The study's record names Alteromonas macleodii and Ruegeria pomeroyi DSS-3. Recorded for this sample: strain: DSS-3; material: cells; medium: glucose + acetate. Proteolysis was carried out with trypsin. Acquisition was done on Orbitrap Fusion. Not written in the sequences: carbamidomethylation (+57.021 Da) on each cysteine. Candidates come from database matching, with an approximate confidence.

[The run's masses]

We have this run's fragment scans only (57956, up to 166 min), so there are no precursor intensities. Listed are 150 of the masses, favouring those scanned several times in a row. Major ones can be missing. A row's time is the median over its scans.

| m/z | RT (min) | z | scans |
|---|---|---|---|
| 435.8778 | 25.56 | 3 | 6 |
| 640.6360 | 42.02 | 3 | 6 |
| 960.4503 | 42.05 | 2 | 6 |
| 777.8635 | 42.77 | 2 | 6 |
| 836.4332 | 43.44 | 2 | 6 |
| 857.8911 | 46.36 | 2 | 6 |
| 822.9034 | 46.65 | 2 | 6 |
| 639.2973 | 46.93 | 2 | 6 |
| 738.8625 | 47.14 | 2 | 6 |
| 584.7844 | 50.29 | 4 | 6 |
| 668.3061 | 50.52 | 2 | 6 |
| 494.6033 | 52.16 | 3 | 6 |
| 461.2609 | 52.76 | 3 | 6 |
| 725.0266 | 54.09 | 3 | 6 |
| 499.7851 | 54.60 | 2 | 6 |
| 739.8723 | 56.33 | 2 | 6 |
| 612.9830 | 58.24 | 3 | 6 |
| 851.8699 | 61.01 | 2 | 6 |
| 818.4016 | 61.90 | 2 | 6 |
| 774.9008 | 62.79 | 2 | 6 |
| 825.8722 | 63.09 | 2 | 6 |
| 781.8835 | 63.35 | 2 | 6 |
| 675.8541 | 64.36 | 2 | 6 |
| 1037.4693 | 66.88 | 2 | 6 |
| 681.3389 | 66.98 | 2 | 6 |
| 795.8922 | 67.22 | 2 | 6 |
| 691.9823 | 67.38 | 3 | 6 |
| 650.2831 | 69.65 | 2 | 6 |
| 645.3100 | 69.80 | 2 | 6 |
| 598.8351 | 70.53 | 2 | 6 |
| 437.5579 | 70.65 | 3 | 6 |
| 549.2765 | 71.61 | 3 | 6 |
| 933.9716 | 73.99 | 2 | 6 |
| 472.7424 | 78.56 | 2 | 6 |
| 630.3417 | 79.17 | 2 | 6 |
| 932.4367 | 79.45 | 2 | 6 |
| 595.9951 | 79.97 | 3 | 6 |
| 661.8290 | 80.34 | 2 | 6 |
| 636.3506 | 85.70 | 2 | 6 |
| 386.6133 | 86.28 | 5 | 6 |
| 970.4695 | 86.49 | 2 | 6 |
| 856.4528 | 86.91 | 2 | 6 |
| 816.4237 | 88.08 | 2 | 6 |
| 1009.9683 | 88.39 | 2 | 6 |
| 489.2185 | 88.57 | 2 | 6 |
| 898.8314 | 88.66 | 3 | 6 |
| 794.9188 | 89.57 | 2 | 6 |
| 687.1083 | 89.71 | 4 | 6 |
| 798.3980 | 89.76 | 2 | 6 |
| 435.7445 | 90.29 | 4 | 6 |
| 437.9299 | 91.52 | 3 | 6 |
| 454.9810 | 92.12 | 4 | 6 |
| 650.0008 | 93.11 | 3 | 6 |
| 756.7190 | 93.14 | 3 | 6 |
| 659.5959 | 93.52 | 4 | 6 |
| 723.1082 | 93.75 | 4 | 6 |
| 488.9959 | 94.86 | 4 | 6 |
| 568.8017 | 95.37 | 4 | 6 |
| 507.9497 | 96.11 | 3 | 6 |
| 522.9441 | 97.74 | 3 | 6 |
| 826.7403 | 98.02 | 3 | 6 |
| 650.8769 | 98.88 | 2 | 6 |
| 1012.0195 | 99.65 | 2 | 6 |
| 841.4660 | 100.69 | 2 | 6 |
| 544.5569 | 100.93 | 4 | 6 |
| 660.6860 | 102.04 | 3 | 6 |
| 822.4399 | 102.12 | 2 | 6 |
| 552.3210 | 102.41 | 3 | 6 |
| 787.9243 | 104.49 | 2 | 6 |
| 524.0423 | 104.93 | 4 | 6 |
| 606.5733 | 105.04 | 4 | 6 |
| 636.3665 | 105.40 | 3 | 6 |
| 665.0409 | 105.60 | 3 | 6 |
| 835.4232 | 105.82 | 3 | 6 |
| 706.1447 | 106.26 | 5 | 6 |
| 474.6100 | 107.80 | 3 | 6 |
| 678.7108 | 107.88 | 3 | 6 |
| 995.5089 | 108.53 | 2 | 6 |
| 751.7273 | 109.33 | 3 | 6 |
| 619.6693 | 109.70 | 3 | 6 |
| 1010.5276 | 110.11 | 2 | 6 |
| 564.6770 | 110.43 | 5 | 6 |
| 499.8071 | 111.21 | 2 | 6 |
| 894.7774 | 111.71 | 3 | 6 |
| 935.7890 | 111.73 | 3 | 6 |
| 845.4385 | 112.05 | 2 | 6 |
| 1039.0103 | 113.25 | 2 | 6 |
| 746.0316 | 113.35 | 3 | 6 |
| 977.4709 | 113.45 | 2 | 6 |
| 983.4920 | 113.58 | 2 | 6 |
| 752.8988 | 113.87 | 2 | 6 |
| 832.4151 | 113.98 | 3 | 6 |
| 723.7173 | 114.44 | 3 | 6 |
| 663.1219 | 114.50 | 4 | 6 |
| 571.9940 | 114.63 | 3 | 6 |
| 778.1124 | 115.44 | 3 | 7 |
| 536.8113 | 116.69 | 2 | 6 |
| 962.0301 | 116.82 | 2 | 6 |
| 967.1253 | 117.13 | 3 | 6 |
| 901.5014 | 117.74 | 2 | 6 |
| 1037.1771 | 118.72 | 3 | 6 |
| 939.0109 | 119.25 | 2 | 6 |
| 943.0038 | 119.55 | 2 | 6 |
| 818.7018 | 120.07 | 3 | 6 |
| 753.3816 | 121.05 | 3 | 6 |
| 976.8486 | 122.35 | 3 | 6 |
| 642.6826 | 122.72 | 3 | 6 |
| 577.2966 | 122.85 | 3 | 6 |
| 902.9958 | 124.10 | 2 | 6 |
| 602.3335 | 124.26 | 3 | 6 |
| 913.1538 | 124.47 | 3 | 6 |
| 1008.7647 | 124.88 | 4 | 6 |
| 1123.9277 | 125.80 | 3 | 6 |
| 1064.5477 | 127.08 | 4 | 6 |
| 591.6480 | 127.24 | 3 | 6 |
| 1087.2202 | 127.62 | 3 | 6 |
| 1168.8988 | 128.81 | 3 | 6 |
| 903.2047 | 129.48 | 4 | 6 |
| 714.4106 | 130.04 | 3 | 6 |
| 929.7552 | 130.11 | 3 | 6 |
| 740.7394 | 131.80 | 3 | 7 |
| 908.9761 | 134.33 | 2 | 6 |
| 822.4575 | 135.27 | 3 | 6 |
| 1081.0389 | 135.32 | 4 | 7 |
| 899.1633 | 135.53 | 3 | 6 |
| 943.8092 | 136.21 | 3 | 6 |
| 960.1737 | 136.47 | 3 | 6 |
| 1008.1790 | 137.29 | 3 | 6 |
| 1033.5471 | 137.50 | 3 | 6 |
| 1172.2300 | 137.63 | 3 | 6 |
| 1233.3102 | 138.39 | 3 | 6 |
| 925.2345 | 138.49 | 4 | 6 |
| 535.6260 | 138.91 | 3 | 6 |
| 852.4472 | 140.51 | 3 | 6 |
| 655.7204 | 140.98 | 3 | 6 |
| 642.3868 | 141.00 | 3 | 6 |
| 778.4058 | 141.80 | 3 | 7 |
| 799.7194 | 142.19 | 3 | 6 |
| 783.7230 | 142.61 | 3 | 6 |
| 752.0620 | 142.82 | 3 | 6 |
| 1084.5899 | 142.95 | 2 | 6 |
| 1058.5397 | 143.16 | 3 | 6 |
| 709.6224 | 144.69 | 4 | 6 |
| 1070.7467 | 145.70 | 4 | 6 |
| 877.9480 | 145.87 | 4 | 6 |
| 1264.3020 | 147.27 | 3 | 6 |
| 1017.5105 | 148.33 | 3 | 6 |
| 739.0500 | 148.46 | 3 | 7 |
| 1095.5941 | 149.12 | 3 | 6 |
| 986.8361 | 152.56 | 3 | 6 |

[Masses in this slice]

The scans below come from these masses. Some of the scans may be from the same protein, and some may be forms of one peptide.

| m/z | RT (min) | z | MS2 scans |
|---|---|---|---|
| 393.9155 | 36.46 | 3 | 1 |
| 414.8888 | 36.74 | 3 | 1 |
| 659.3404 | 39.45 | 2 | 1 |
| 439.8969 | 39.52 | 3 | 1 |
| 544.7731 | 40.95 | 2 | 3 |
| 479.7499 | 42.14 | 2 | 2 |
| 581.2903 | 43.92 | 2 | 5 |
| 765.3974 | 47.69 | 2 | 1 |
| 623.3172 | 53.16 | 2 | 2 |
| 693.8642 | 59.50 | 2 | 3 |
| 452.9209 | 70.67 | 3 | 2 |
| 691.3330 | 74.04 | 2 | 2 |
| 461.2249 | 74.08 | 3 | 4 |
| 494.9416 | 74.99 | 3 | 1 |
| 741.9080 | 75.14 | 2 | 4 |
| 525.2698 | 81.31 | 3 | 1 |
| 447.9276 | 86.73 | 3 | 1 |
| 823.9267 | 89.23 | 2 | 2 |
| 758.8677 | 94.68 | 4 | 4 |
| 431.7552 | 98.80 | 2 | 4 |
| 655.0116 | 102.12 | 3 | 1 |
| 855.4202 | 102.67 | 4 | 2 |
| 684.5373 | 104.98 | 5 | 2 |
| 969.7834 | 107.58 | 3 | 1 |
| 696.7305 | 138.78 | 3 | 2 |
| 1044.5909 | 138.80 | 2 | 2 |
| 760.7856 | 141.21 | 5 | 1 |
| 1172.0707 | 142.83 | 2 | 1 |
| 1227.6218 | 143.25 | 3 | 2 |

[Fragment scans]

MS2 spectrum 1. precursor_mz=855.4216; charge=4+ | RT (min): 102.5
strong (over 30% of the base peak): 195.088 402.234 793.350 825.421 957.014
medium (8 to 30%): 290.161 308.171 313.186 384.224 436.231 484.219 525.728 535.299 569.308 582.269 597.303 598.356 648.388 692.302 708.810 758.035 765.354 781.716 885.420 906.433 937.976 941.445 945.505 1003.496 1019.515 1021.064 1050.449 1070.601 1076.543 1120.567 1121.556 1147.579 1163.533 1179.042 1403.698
Possible sequences: {"HGIQVLSPQVGDRFDPQMHEAMFEAPVPGTK": "strong, 90%"}
Ion assignments: y4 402.234; b2 195.088; b15^2 825.421; b21^3 781.716; b3 308.171; y6 598.356; b18^2 1003.496; b20^3 758.035; b5 535.299; y11 1147.579; b4 436.231; b3-H2O 290.161; y16^2 885.420; y9 945.505; y10 1076.543; y4-H2O 384.224; b6 648.388; b17^2 937.976

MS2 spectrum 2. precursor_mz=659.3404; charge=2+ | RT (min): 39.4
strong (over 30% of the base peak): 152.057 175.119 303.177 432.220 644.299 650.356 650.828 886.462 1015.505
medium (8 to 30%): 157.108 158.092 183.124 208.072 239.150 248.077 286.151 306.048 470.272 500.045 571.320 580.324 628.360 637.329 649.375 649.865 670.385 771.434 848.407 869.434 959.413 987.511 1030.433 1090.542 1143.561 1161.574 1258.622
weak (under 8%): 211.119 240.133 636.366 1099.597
Possible sequences: {"RALETVTDEQR": "very strong, 99%"}
Ion assignments: y2 303.177; y3 432.220; b8 886.462; precursor-NH3^2 650.828; y1 175.119; b9 1015.505; y10 1161.574; y7 848.407; b4 470.272; b8-NH3 869.434; b6 670.385; b10 1143.561; y1-H2O 157.108; b5 571.320; y2-NH3 286.151; y1-NH3 158.092; a9 987.511; y9 1090.542; b7 771.434; b2-NH3 211.119

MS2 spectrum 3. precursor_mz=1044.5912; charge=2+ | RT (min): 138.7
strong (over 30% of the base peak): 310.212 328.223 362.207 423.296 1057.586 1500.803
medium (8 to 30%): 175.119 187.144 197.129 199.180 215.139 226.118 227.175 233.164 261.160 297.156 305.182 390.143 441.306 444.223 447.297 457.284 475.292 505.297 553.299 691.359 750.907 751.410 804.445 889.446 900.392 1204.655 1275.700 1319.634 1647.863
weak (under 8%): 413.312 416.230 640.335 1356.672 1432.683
Possible sequences: {"IITLFPQAFPGVLGESLTGK": "very strong, 99%"}
Ion assignments: y15 1500.803; y11 1057.586; b3-H2O 310.212; b3 328.223; internal-TLF 362.207; b4-H2O 423.296; b2 227.175; internal-IT 215.139; internal-PQA 297.156; internal-PQ 226.118; internal-ITLF 475.292; a2 199.180; internal-FPQA 444.223; y12 1204.655; y8 804.445; y13 1275.700; b4 441.306; internal-LF 261.160; y16 1647.863; y15^2 iso1 751.410; y7 691.359; internal-IT-CO 187.144; y15^2 750.907; y5 505.297; internal-PGVLGE 553.299; internal-IT-H2O 197.129; y3 305.182; internal-LF-CO 233.164; a4 413.312

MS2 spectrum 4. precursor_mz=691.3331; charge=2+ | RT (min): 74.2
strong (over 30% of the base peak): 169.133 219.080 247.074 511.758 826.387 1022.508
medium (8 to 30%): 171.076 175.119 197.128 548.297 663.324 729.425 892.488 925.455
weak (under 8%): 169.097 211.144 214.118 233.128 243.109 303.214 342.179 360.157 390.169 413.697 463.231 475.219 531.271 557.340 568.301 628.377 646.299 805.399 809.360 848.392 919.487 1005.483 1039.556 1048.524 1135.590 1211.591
Possible sequences: {"DMLPVYDNMKR": "very strong, 99%"}
Ion assignments: y8 1022.508; b2 247.074; a2 219.080; y6 826.387; y8^2 511.758; internal-PV-CO 169.133; y4 548.297; y7 925.455; internal-PV 197.128; y1 175.119; y5 663.324; y8-NH3 1005.483; y9 1135.590; internal-PVYD 475.219; y9^2 568.301; y6^2 413.697; y6-NH3 809.360; y7^2 463.231; b3 360.157; y4-NH3 531.271; internal-LP 211.144; y2 303.214; y5-NH3 646.299
Probably mixed in: VNQFYTAPTAIR [z=2] - b2 214.118; b3 342.179; y5 557.340; y6 628.377; y7 729.425; y8 892.488; y9 1039.556

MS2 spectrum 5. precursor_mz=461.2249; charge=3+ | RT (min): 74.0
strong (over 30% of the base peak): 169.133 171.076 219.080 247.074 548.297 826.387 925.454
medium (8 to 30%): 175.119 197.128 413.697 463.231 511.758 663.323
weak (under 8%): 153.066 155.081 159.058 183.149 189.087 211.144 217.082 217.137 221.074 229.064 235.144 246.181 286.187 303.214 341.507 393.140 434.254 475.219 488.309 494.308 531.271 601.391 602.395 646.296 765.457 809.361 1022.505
Same neutral mass as scan 4, at another charge and at about the same time. Recurring here: that scan's y4, y5, y6, y6^2, y7, y7^2, y8 and y8^2.
Possible sequences: {"DMLPVYDNMKR": "very strong, 99%"}
Ion assignments: y6 826.387; a2 219.080; internal-PV-CO 169.133; b2 247.074; y7 925.454; y4 548.297; internal-PV 197.128; y5 663.323; y8^2 511.758; y1 175.119; y6^2 413.697; y7^2 463.231; y6-NH3 809.361; y8^3 341.507; internal-LP 211.144; y4-NH3 531.271; internal-YDN 393.140; y2 303.214; y8 1022.505; internal-LP-CO 183.149; y3 434.254; internal-PVYD 475.219; b2-H2O 229.064; y2-NH3 286.187; y5-NH3 646.296

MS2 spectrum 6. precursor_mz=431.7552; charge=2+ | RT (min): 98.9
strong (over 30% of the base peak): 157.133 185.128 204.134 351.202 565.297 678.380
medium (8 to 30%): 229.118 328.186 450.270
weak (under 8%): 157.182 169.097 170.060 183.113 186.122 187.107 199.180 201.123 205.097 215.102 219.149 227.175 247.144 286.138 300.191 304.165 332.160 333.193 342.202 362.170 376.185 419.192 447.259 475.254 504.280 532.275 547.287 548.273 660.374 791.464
Possible sequences: {"ALLDVFGK": "very strong, 99%"}
Ion assignments: a2 157.133; y3 351.202; y6 678.380; y2 204.134; y5 565.297; b2 185.128; y4 450.270; internal-LDV 328.186; internal-LD 229.118; internal-LL-CO 199.180; y2-H2O 186.122; y2-NH3 187.107; internal-DV 215.102; internal-LD-CO 201.123; internal-VF-CO 219.149; y7 791.464; internal-DVFG 419.192; internal-LLD 342.202; internal-DVF 362.170; internal-LL 227.175; y3-H2O 333.193; internal-VF 247.144; internal-LDVF 475.254; internal-FG 205.097; y5-NH3 548.273; y6-H2O 660.374; internal-VFG 304.165; y5-H2O 547.287

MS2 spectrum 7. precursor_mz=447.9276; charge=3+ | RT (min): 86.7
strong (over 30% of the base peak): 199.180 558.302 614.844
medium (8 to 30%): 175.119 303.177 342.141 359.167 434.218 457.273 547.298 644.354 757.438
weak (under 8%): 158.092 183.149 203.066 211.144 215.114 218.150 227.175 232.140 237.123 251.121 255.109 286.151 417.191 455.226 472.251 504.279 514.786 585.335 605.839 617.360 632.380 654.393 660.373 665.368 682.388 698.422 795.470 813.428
Possible sequences: {"LLSDRLPLMAGR": "very strong, 99%"}
Ion assignments: y10^2 558.302; y11^2 614.844; a2 199.180; y6 644.354; y8^2 457.273; y1 175.119; y4 434.218; internal-SDR 359.167; y7 757.438; y5 547.298; y3 303.177; y1-NH3 158.092; b2 227.175; y11-H2O^2 605.839; internal-LSDR 472.251; y2-NH3 215.114; b5 585.335; y3-NH3 286.151; internal-SD 203.066; internal-LP-CO 183.149; internal-LP 211.144; y9^2 514.786; b6 698.422; y2 232.140; b7 795.470; y4-NH3 417.191

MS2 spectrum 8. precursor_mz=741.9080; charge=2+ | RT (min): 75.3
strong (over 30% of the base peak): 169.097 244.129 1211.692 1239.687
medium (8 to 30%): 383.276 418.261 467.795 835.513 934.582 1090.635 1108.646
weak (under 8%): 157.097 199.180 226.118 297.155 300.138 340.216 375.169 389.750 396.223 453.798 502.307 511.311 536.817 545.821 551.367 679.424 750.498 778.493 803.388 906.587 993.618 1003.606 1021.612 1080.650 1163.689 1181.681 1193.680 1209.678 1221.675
Possible sequences: {"LLRPAQVGVSSMPAG": "very strong, 99%"}
Ion assignments: y3 244.129; a12 1211.692; b12 1239.687; internal-PA 169.097; b11 1108.646; b8 835.513; b11-H2O 1090.635; b8^2 418.261; b9^2 467.795; b9 934.582; b3 383.276; a9 906.587; b6 679.424; a11 1080.650; b7 778.493; y4 375.169; internal-PAQ 297.155; a7 750.498; b10 1021.612; b10-H2O^2 502.307; b11-H2O^2 545.821; y3-H2O 226.118; a10 993.618; b7^2 389.750; b10^2 511.311; b10-H2O 1003.606; internal-PAQV 396.223; internal-VG 157.097; a2 199.180; internal-MPA 300.138; b12-H2O 1221.675; b5 551.367

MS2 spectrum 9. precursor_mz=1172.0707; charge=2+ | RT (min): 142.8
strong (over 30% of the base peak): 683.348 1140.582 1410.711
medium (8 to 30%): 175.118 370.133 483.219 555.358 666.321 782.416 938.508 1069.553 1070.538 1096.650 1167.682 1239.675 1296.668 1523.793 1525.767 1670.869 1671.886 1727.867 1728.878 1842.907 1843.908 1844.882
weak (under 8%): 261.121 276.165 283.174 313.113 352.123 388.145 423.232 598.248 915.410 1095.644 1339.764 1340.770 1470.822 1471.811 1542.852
Possible sequences: {"GDGGTIDGFLNGVAMGVVPYFTR": "very strong, 99%"}
Ion assignments: y5 683.348; y10 1140.582; y13 1410.711; y6 782.416; y12 1296.668; y8 938.508; y14 1523.793; y16 iso1 1728.878; y17 iso1 1843.908; y9 1069.553; y1 175.118; y17 1842.907; b5-H2O 370.133; y16 1727.867; y15 iso1 1671.886; y15 1670.869; y5-NH3 666.321; b6-H2O 483.219; y3 423.232; b7-H2O 598.248; y2 276.165; b5 388.145; internal-PY 261.121; b10-H2O 915.410

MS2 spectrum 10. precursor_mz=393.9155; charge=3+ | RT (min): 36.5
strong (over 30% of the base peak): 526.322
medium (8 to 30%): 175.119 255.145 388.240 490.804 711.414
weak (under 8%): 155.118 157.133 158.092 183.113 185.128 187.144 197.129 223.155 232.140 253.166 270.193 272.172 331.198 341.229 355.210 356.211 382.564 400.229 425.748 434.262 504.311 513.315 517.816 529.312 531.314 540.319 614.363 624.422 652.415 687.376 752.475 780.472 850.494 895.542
Possible sequences: {"KAIRPTLQPR": "very strong, 99%"}
Ion assignments: y9^2 526.322; y6 711.414; y8^2 490.804; precursor-NH3^3 388.240; y2-NH3 255.145; y1 175.119; y2 272.172; internal-AI-CO 157.133; internal-AIR 341.229; y4 513.315; y7-NH3^2 425.748; y3 400.229; internal-AI 185.128; y1-NH3 158.092; y7-NH3 850.494; y6^2 356.211; b2-NH3 183.113; y7^2 434.262; y5 614.363; internal-IR 270.193; internal-RPT 355.210

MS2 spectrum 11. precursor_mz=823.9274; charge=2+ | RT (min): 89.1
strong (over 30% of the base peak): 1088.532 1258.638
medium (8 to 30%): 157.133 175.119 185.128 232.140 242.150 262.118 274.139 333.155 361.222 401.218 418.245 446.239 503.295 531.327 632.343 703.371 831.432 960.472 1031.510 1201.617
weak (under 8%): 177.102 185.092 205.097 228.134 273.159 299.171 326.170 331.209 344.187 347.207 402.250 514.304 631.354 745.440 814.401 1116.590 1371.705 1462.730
Possible sequences: {"LAGFGLGAEQAETAVGR": "very strong, 99%"}
Ion assignments: y11 1088.532; y13 1258.638; y9 960.472; b3 242.150; y10 1031.510; y7 703.371; y8 831.432; y12 1201.617; b2 185.128; a5 418.245; y2 232.140; y5 503.295; internal-GFG 262.118; y1 175.119; a2 157.133; b5 446.239; internal-AGFG 333.155; y4 402.250; y15 1462.730; internal-GF-CO 177.102; internal-GLGA 299.171; y8-NH3 814.401; internal-GF 205.097; y3 331.209; internal-GLG 228.134

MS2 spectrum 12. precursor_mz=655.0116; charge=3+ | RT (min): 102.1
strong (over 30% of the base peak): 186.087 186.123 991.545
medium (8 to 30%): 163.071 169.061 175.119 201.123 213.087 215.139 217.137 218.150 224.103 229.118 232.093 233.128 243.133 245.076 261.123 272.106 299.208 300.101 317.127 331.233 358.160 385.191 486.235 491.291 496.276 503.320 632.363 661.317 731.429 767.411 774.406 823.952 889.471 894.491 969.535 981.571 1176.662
Possible sequences: {"ANMLDELGKPYVETAIAK": "very strong, 99%"}
Ion assignments: b2 186.087; y9 991.545; internal-GK 186.123; b2-NH3 169.061; internal-DE 245.076; internal-LDE 358.160; b3-NH3 300.101; internal-EL-CO 215.139; y2 218.150; b3 317.127; y14^2 767.411; internal-LD 229.118; y11 1176.662; y9^2 496.276; y15^2 823.952; internal-PYVETA 661.317; y7 731.429; y5 503.320; internal-PY-CO 233.128; y6 632.363; internal-PY 261.123; y16^2 889.471; internal-EL 243.133; y2-NH3 201.123; y8 894.491; internal-LGK 299.208; y3 331.233

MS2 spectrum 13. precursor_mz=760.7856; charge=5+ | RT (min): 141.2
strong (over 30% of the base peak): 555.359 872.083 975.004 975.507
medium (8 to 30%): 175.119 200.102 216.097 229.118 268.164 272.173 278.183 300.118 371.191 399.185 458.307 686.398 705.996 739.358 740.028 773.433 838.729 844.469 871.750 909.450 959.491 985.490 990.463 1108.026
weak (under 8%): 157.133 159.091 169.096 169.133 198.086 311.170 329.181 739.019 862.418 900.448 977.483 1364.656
Possible sequences: not identified

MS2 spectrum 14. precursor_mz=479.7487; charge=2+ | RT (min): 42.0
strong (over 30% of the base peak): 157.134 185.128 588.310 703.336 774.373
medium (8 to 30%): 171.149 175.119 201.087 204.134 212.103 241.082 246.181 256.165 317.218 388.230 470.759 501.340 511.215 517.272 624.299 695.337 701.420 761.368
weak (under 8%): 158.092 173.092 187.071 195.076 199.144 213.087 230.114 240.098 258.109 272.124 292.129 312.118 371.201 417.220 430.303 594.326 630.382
Possible sequences: {"ALADAENVR": "strong, 90%"}
Ion assignments: y7 774.373; a2 157.134; y5 588.310; b2 185.128; y6 703.336; y1 175.119; internal-AE 201.087; y3 388.230; y4 517.272; b3 256.165; internal-AD 187.071; y3-NH3 371.201; internal-AE-CO 173.092; y1-NH3 158.092
Probably mixed in: QEAEALAVK [z=2] - y2 246.181; b2 258.109; y3 317.218; y4 430.303; y5 501.340; y6 630.382; y7 701.420

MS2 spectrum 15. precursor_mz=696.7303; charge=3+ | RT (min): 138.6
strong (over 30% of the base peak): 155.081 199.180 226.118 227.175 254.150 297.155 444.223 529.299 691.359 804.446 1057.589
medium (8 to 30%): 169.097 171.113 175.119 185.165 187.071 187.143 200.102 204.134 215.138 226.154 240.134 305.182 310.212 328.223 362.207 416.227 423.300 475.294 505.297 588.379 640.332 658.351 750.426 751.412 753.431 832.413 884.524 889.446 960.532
The same neutral mass as scan 3, at another charge and at about the same time. The peaks in common include that scan's b2, b3, y3, y5, y7, y8 and y11.
Possible sequences: {"IITLFPQAFPGVLGESLTGK": "very strong, 99%"}
Ion assignments: y11 1057.589; y7 691.359; a2 199.180; internal-PQA 297.155; internal-PQ 226.118; y8 804.446; y11^2 529.299; internal-PGV 254.150; b2 227.175; internal-PG 155.081; internal-FPQA 444.223; y3 305.182; y10 960.532; y5 505.297; b3 328.223; internal-IT 215.138; b3-H2O 310.212; b5 588.379; internal-ITLF 475.294; internal-QA 200.102; internal-LG 171.113; y2 204.134; internal-IT-CO 187.143; b8 884.524; internal-TLF 362.207; internal-GE 187.071; b4-H2O 423.300

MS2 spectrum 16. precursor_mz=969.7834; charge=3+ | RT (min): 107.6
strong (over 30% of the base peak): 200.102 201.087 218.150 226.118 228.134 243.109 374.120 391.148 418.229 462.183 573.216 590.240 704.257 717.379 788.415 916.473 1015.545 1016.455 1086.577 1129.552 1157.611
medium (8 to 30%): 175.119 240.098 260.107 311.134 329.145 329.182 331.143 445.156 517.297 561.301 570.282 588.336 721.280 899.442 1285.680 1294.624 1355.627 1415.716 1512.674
Possible sequences: not identified
Part of the spectrum fits: QMMAQMMAQQNQAEQAAVQAEAVAEAK [z=3] - y2 218.150; b2 260.107; b3 391.148; y4 418.229; b4 462.183; y5 517.297; y6 588.336; b5 590.240; y7 717.379; b6 721.280; y8 788.415; y9 916.473; y10 1015.545; y11 1086.577; y12 1157.611; y13 1285.680

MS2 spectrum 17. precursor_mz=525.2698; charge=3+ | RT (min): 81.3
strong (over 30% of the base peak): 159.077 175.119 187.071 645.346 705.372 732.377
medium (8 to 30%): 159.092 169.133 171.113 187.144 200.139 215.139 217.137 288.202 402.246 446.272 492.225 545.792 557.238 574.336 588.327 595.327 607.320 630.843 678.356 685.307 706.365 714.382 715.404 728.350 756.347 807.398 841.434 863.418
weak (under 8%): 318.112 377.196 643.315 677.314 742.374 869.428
Possible sequences: {"GRPMDQALMQSLAR": "strong, 90%"}
Ion assignments: y1 175.119; y6 705.372; b7 756.347; y5 574.336; y4 446.272; a7 728.350; b9-NH3^2 492.225; b6 685.307; a8 841.434; b8 869.428
Probably mixed in: DAMSGWNLR [z=2] - b2 187.071; y2 288.202; b3 318.112; y3 402.246; y4 588.327; y5 645.346; y6 732.377; y7 863.418

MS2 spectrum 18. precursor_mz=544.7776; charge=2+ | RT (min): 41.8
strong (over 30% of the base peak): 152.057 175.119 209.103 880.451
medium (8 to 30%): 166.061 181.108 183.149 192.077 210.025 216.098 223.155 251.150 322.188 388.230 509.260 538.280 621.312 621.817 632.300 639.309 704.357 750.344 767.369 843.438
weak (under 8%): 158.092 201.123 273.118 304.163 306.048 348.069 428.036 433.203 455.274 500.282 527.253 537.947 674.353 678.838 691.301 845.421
Possible sequences: {"AHLQSYVDR": "very strong, 99%"}
Ion assignments: b2 209.103; y7 880.451; y1 175.119; y6 767.369; a2 181.108; b3 322.188; y5 639.309; y8^2 509.260; y6-NH3 750.344; internal-HL 251.150; internal-QS 216.098; internal-HL-CO 223.155; y1-NH3 158.092; y2-NH3 273.118

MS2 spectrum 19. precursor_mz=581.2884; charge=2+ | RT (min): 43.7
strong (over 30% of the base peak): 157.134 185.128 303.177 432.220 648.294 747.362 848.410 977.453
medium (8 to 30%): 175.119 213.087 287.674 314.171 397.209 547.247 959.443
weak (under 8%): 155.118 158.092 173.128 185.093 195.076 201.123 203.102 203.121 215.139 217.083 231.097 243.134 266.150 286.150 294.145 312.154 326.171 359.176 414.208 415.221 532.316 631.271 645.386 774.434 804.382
Against scan 2, the neutral mass is about 156.10 Da lighter. Shared peaks include scan 2's y1, y2, y3 and y7. Shifted by that mass: that scan's b4 to 314.171 (b3 here), b5 to 415.221 (b4 here).
Possible sequences: {"ALETVTDEQR": "very strong, 99%"}
Ion assignments: a2 157.134; y5 648.294; y7 848.410; b2 185.128; y8 977.453; y6 747.362; y3 432.220; y2 303.177; y1 175.119; y4 547.247; y8-H2O 959.443; internal-ET-H2O 213.087; b4-H2O 397.209; b3 314.171; internal-TV-CO 173.128; b4 415.221; internal-ET 231.097; internal-LE 243.134; y2-NH3 286.150; internal-LE-CO 215.139; y3-H2O 414.208; y5-NH3 631.271; y1-NH3 158.092; internal-ET-CO 203.102; internal-TV 201.123; internal-TD 217.083

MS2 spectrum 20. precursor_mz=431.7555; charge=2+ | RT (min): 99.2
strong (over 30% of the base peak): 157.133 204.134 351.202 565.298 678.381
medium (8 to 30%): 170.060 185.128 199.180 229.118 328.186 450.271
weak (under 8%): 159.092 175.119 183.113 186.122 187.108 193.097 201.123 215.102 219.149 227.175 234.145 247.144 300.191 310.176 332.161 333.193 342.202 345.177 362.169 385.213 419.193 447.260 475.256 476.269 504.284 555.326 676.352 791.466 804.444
Same precursor as scan 6 and at about the same time. Recurring here: that scan's b2, y2, y3, y4, y5, y6 and y7.
Possible sequences: {"ALLDVFGK": "very strong, 99%"}
Ion assignments: a2 157.133; y3 351.202; y6 678.381; y2 204.134; y5 565.298; b2 185.128; y4 450.271; internal-LDV 328.186; internal-LD 229.118; internal-LL-CO 199.180; y2-NH3 187.108; y2-H2O 186.122; internal-LD-CO 201.123; internal-DV 215.102; internal-VF-CO 219.149; internal-LLD 342.202; internal-LL 227.175; internal-DVF 362.169; internal-DVFG 419.193; y7 791.466; internal-VF 247.144; y3-H2O 333.193; internal-LDVF 475.256

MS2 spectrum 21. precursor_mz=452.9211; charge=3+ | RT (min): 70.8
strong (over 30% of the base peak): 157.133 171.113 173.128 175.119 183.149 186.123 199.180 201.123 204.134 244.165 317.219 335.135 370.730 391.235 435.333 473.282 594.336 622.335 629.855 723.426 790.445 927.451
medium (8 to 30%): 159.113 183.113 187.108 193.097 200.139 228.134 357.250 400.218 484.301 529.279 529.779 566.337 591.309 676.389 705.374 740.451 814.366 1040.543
Possible sequences: {"IDQDDRIALLGK": "strong, 90%"}
Ion assignments: y2 204.134; y11^2 622.335; b8 927.451; a2 201.123; y3 317.219; y2-H2O 186.123; b9 1040.543; y3^2 159.113; y2-NH3 187.108

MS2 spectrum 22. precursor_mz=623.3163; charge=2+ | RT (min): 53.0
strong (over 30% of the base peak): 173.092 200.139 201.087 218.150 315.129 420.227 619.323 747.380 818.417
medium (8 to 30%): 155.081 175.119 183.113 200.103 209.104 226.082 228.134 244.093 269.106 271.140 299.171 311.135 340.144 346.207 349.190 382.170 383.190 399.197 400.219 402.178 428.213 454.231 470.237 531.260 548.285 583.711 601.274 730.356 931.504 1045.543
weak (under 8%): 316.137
Possible sequences: {"AENLAQAQAMAK": "very strong, 99%"}
Ion assignments: y8 818.417; b3 315.129; b2 201.087; a2 173.092; y2-H2O 200.139; y6 619.323; y7 747.380; y2 218.150; y4 420.227; internal-AQ 200.103; y7-NH3 730.356; internal-NL 228.134; y3 349.190; internal-AQA 271.140; a4 400.219; y10 1045.543; y9 931.504; y5 548.285; internal-EN 244.093; b4 428.213; internal-NLA 299.171; y5-NH3 531.260; internal-AQAQ 399.197; internal-EN-H2O 226.082; internal-AQAM 402.178

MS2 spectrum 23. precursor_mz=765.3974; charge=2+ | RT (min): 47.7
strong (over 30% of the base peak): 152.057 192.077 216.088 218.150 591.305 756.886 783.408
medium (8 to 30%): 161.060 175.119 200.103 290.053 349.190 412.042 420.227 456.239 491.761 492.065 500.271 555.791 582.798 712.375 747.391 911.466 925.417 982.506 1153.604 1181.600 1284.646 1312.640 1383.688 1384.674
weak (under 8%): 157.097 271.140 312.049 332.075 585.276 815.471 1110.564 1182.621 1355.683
Against scan 22, the neutral mass is about 284.16 Da heavier. Shared peaks include scan 22's y2, y3 and y4. Moved by the same mass: scan 22's b4 to 712.375 (b6 here).
Possible sequences: {"QRAENLAQAQAMAK": "very strong, 99%"}
Ion assignments: precursor-NH3^2 756.886; b7 783.408; b11^2 591.305; y2 218.150; b8^2 456.239; b11 1181.600; b8 911.466; y3 349.190; b9^2 491.761; b9 982.506; internal-AQ 200.103; y4 420.227; b10^2 555.791; b13 1383.688; b6 712.375; a11 1153.604; b11-NH3^2 582.798; b12 1312.640; a12 1284.646; internal-AQA 271.140; a13 1355.683; b10 1110.564

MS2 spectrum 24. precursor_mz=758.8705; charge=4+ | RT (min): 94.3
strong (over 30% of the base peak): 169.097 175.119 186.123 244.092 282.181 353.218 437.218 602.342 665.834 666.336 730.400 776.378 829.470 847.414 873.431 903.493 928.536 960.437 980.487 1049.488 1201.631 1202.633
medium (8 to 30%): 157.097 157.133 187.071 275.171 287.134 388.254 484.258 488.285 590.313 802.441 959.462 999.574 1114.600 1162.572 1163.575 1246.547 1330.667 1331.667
Possible sequences: no reliable match

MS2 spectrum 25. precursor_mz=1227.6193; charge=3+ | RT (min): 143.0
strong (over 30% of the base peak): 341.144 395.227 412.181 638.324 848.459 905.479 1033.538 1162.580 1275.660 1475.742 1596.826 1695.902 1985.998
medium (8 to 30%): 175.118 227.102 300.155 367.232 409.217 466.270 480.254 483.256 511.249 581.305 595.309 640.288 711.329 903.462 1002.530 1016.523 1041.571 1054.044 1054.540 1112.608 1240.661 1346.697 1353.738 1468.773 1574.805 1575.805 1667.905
Possible sequences: unassigned

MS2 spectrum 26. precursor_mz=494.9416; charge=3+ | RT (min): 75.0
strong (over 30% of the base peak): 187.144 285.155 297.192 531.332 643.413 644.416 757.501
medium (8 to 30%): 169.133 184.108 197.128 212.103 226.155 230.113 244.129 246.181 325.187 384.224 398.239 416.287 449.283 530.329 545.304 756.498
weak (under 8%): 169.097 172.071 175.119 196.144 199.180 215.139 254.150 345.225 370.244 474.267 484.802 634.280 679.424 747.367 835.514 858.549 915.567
The same neutral mass as scan 8, in a different charge state and at about the same time. The peaks in common include scan 8's b6, b8 and y3.
Possible sequences: {"LLRPAQVGVSSMPAG": "weak, 60%"}
Ion assignments: y3 244.129; a2 199.180; b8 835.514; b6 679.424

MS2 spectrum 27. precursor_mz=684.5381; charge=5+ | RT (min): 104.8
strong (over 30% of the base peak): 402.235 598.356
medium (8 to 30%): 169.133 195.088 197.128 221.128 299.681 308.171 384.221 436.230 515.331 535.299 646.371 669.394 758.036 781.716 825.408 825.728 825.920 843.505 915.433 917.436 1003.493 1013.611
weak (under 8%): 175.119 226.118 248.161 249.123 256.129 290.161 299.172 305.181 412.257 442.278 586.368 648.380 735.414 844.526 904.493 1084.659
The same neutral mass as scan 1, in a different charge state, but 2 min later. The peaks in common include scan 1's b4, b5, b6, b18^2, b20^3, b21^3, y4 and y6.
Possible sequences: {"HGIQVLSPQVGDRFDPQMHEAMFEAPVPGTK": "very strong, 99%"}
Ion assignments: y4 402.235; y6 598.356; b21^3 781.716; b5 535.299; y6^2 299.681; b20^3 758.036; b4 436.230; b2 195.088; internal-PV-CO 169.133; y7 669.394; b24^3 917.436; b3 308.171; b18^2 1003.493; y4-H2O 384.221; internal-PV 197.128; b6 648.380; y3 305.181; internal-PQ 226.118; internal-GIQ 299.172; internal-PGT 256.129; b7 735.414; b3-H2O 290.161; y2 248.161

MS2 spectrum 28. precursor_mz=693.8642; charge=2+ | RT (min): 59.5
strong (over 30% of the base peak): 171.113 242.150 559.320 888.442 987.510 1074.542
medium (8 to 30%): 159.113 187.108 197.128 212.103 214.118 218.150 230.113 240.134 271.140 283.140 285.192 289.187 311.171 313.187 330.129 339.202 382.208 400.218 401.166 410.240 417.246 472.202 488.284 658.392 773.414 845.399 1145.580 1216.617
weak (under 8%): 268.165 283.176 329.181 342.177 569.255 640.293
Possible sequences: {"VAAASVDDVAAQAAK": "very strong, 99%"}
Ion assignments: b2 171.113; b3 242.150; y9 888.442; y11 1074.542; y6 559.320; y10 987.510; y5 488.284; y12 1145.580; y8 773.414; y4 417.246; y3 289.187; y13 1216.617; b5-H2O 382.208; y7 658.392; b5 400.218; a4 285.192; internal-AAA 214.118; internal-AAQ 271.140; b4 313.187; internal-SV-CO 159.113; internal-VDD 330.129; internal-AAS 230.113; internal-AAS-H2O 212.103; y2 218.150; internal-SV 187.108; internal-DDVA 401.166; internal-AASV 329.181; internal-AAQA 342.177

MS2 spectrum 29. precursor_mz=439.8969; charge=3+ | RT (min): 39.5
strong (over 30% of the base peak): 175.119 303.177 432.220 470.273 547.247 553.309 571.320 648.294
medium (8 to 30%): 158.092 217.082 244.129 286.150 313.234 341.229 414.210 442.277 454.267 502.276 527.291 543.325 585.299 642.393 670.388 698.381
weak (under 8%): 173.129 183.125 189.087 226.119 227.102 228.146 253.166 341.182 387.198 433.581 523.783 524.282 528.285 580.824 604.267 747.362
The same neutral mass as scan 2, at another charge and at about the same time. Recurring here: scan 2's b4, b5, b6, y1, y2 and y3.
Possible sequences: {"RALETVTDEQR": "very strong, 99%"}
Ion assignments: y5 648.294; b5 571.320; b5-H2O 553.309; b4 470.273; y3 432.220; y2 303.177; y4 547.247; y1 175.119; a5 543.325; b3 341.229; b6 670.388; a6 642.393; a4 442.277; internal-TD 217.082; y2-NH3 286.150; a3 313.234; y1-NH3 158.092; y3-H2O 414.210; y6 747.362; internal-TD-CO 189.087; b2 228.146

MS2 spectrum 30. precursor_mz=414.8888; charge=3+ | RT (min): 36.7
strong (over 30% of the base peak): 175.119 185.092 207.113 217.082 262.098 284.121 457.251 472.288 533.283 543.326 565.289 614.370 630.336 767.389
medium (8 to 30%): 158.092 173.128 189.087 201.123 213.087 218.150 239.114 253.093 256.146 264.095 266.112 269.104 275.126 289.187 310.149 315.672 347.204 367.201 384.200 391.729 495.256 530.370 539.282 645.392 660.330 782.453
Possible sequences: {"LSEMHDKLAAK": "very strong, 99%"}
Ion assignments: y10^2 565.289; y8^2 457.251; y7^2 391.729; b2 201.123; y2 218.150; y6 645.392; a2 173.128; y7 782.453; y3 289.187; y5 530.370

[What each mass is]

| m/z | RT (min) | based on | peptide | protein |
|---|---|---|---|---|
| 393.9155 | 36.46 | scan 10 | KAIRPTLQPR | trmD |
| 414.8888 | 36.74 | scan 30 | LSEMHDKLAAK | ABC transporter, ATP-binding protein (Q5LQP2) |
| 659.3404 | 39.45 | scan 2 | RALETVTDEQR | grpE |
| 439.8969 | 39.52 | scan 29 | RALETVTDEQR | grpE |
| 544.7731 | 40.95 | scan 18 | AHLQSYVDR | ABC transporter, ATP-binding protein (Q5LQP2) |
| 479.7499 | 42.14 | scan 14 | ALADAENVR | grpE |
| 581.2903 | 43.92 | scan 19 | ALETVTDEQR | grpE |
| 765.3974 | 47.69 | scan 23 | QRAENLAQAQAMAK | ABC transporter, ATP-binding protein (Q5LQP2) |
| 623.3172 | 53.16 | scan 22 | AENLAQAQAMAK | ABC transporter, ATP-binding protein (Q5LQP2) |
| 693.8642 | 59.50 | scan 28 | VAAASVDDVAAQAAK | Tetracycline resistance protein (Q5LRD2) |
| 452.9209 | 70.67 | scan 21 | IDQDDRIALLGK | ABC transporter, ATP-binding protein (Q5LQP2) |
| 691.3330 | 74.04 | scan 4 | DMLPVYDNMKR | grpE |
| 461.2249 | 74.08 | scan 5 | DMLPVYDNMKR | grpE |
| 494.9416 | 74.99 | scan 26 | LLRPAQVGVSSMPAG (uncertain) | grpE, if the peptide is right |
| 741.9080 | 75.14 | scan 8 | LLRPAQVGVSSMPAG | grpE |
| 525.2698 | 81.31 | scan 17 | GRPMDQALMQSLAR | trmD |
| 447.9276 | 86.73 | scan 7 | LLSDRLPLMAGR | ABC transporter, ATP-binding protein (Q5LQP2) |
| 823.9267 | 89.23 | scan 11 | LAGFGLGAEQAETAVGR | ABC transporter, ATP-binding protein (Q5LQP2) |
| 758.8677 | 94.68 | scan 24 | unlabelled | - |
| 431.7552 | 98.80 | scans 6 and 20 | ALLDVFGK | grpE |
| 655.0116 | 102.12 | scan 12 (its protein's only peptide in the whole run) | ANMLDELGKPYVETAIAK | Oligopeptide ABC transporter, permease protein (Q5LVY5) (rests on one peptide) |
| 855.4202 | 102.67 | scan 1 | HGIQVLSPQVGDRFDPQMHEAMFEAPVPGTK | grpE |
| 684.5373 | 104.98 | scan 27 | HGIQVLSPQVGDRFDPQMHEAMFEAPVPGTK | grpE |
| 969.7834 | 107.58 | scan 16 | unlabelled | - |
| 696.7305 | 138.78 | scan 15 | IITLFPQAFPGVLGESLTGK | trmD |
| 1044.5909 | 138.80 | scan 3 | IITLFPQAFPGVLGESLTGK | trmD |
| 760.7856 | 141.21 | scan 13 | unlabelled | - |
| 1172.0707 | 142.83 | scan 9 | GDGGTIDGFLNGVAMGVVPYFTR | nuoL |
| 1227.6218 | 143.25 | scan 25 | unlabelled | - |

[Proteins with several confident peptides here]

- Scans 1, 2, 4, 5, 6, 8, 14, 19, 20, 27 and 29: 7 peptides of Protein GrpE (grpE, Q5LWF4). These scans cover residues 52-60, 81-101, 117-155 and 173-187 of its 187 residues. Scan 26 may belong here too.
- Scans 3, 10, 15 and 17: 3 peptides of tRNA (guanine-N(1)-)-methyltransferase (trmD, A0A850LD91). These scans cover residues 12-21, 38-57 and 124-137 of its 266 residues.
- Scans 7, 11, 18, 21, 22, 23 and 30: 7 peptides of ABC transporter, ATP-binding protein (SPO2446, Q5LQP2). These scans cover residues 234-247, 254-262, 332-343, 354-365, 411-427 and 557-567 of its 616 residues.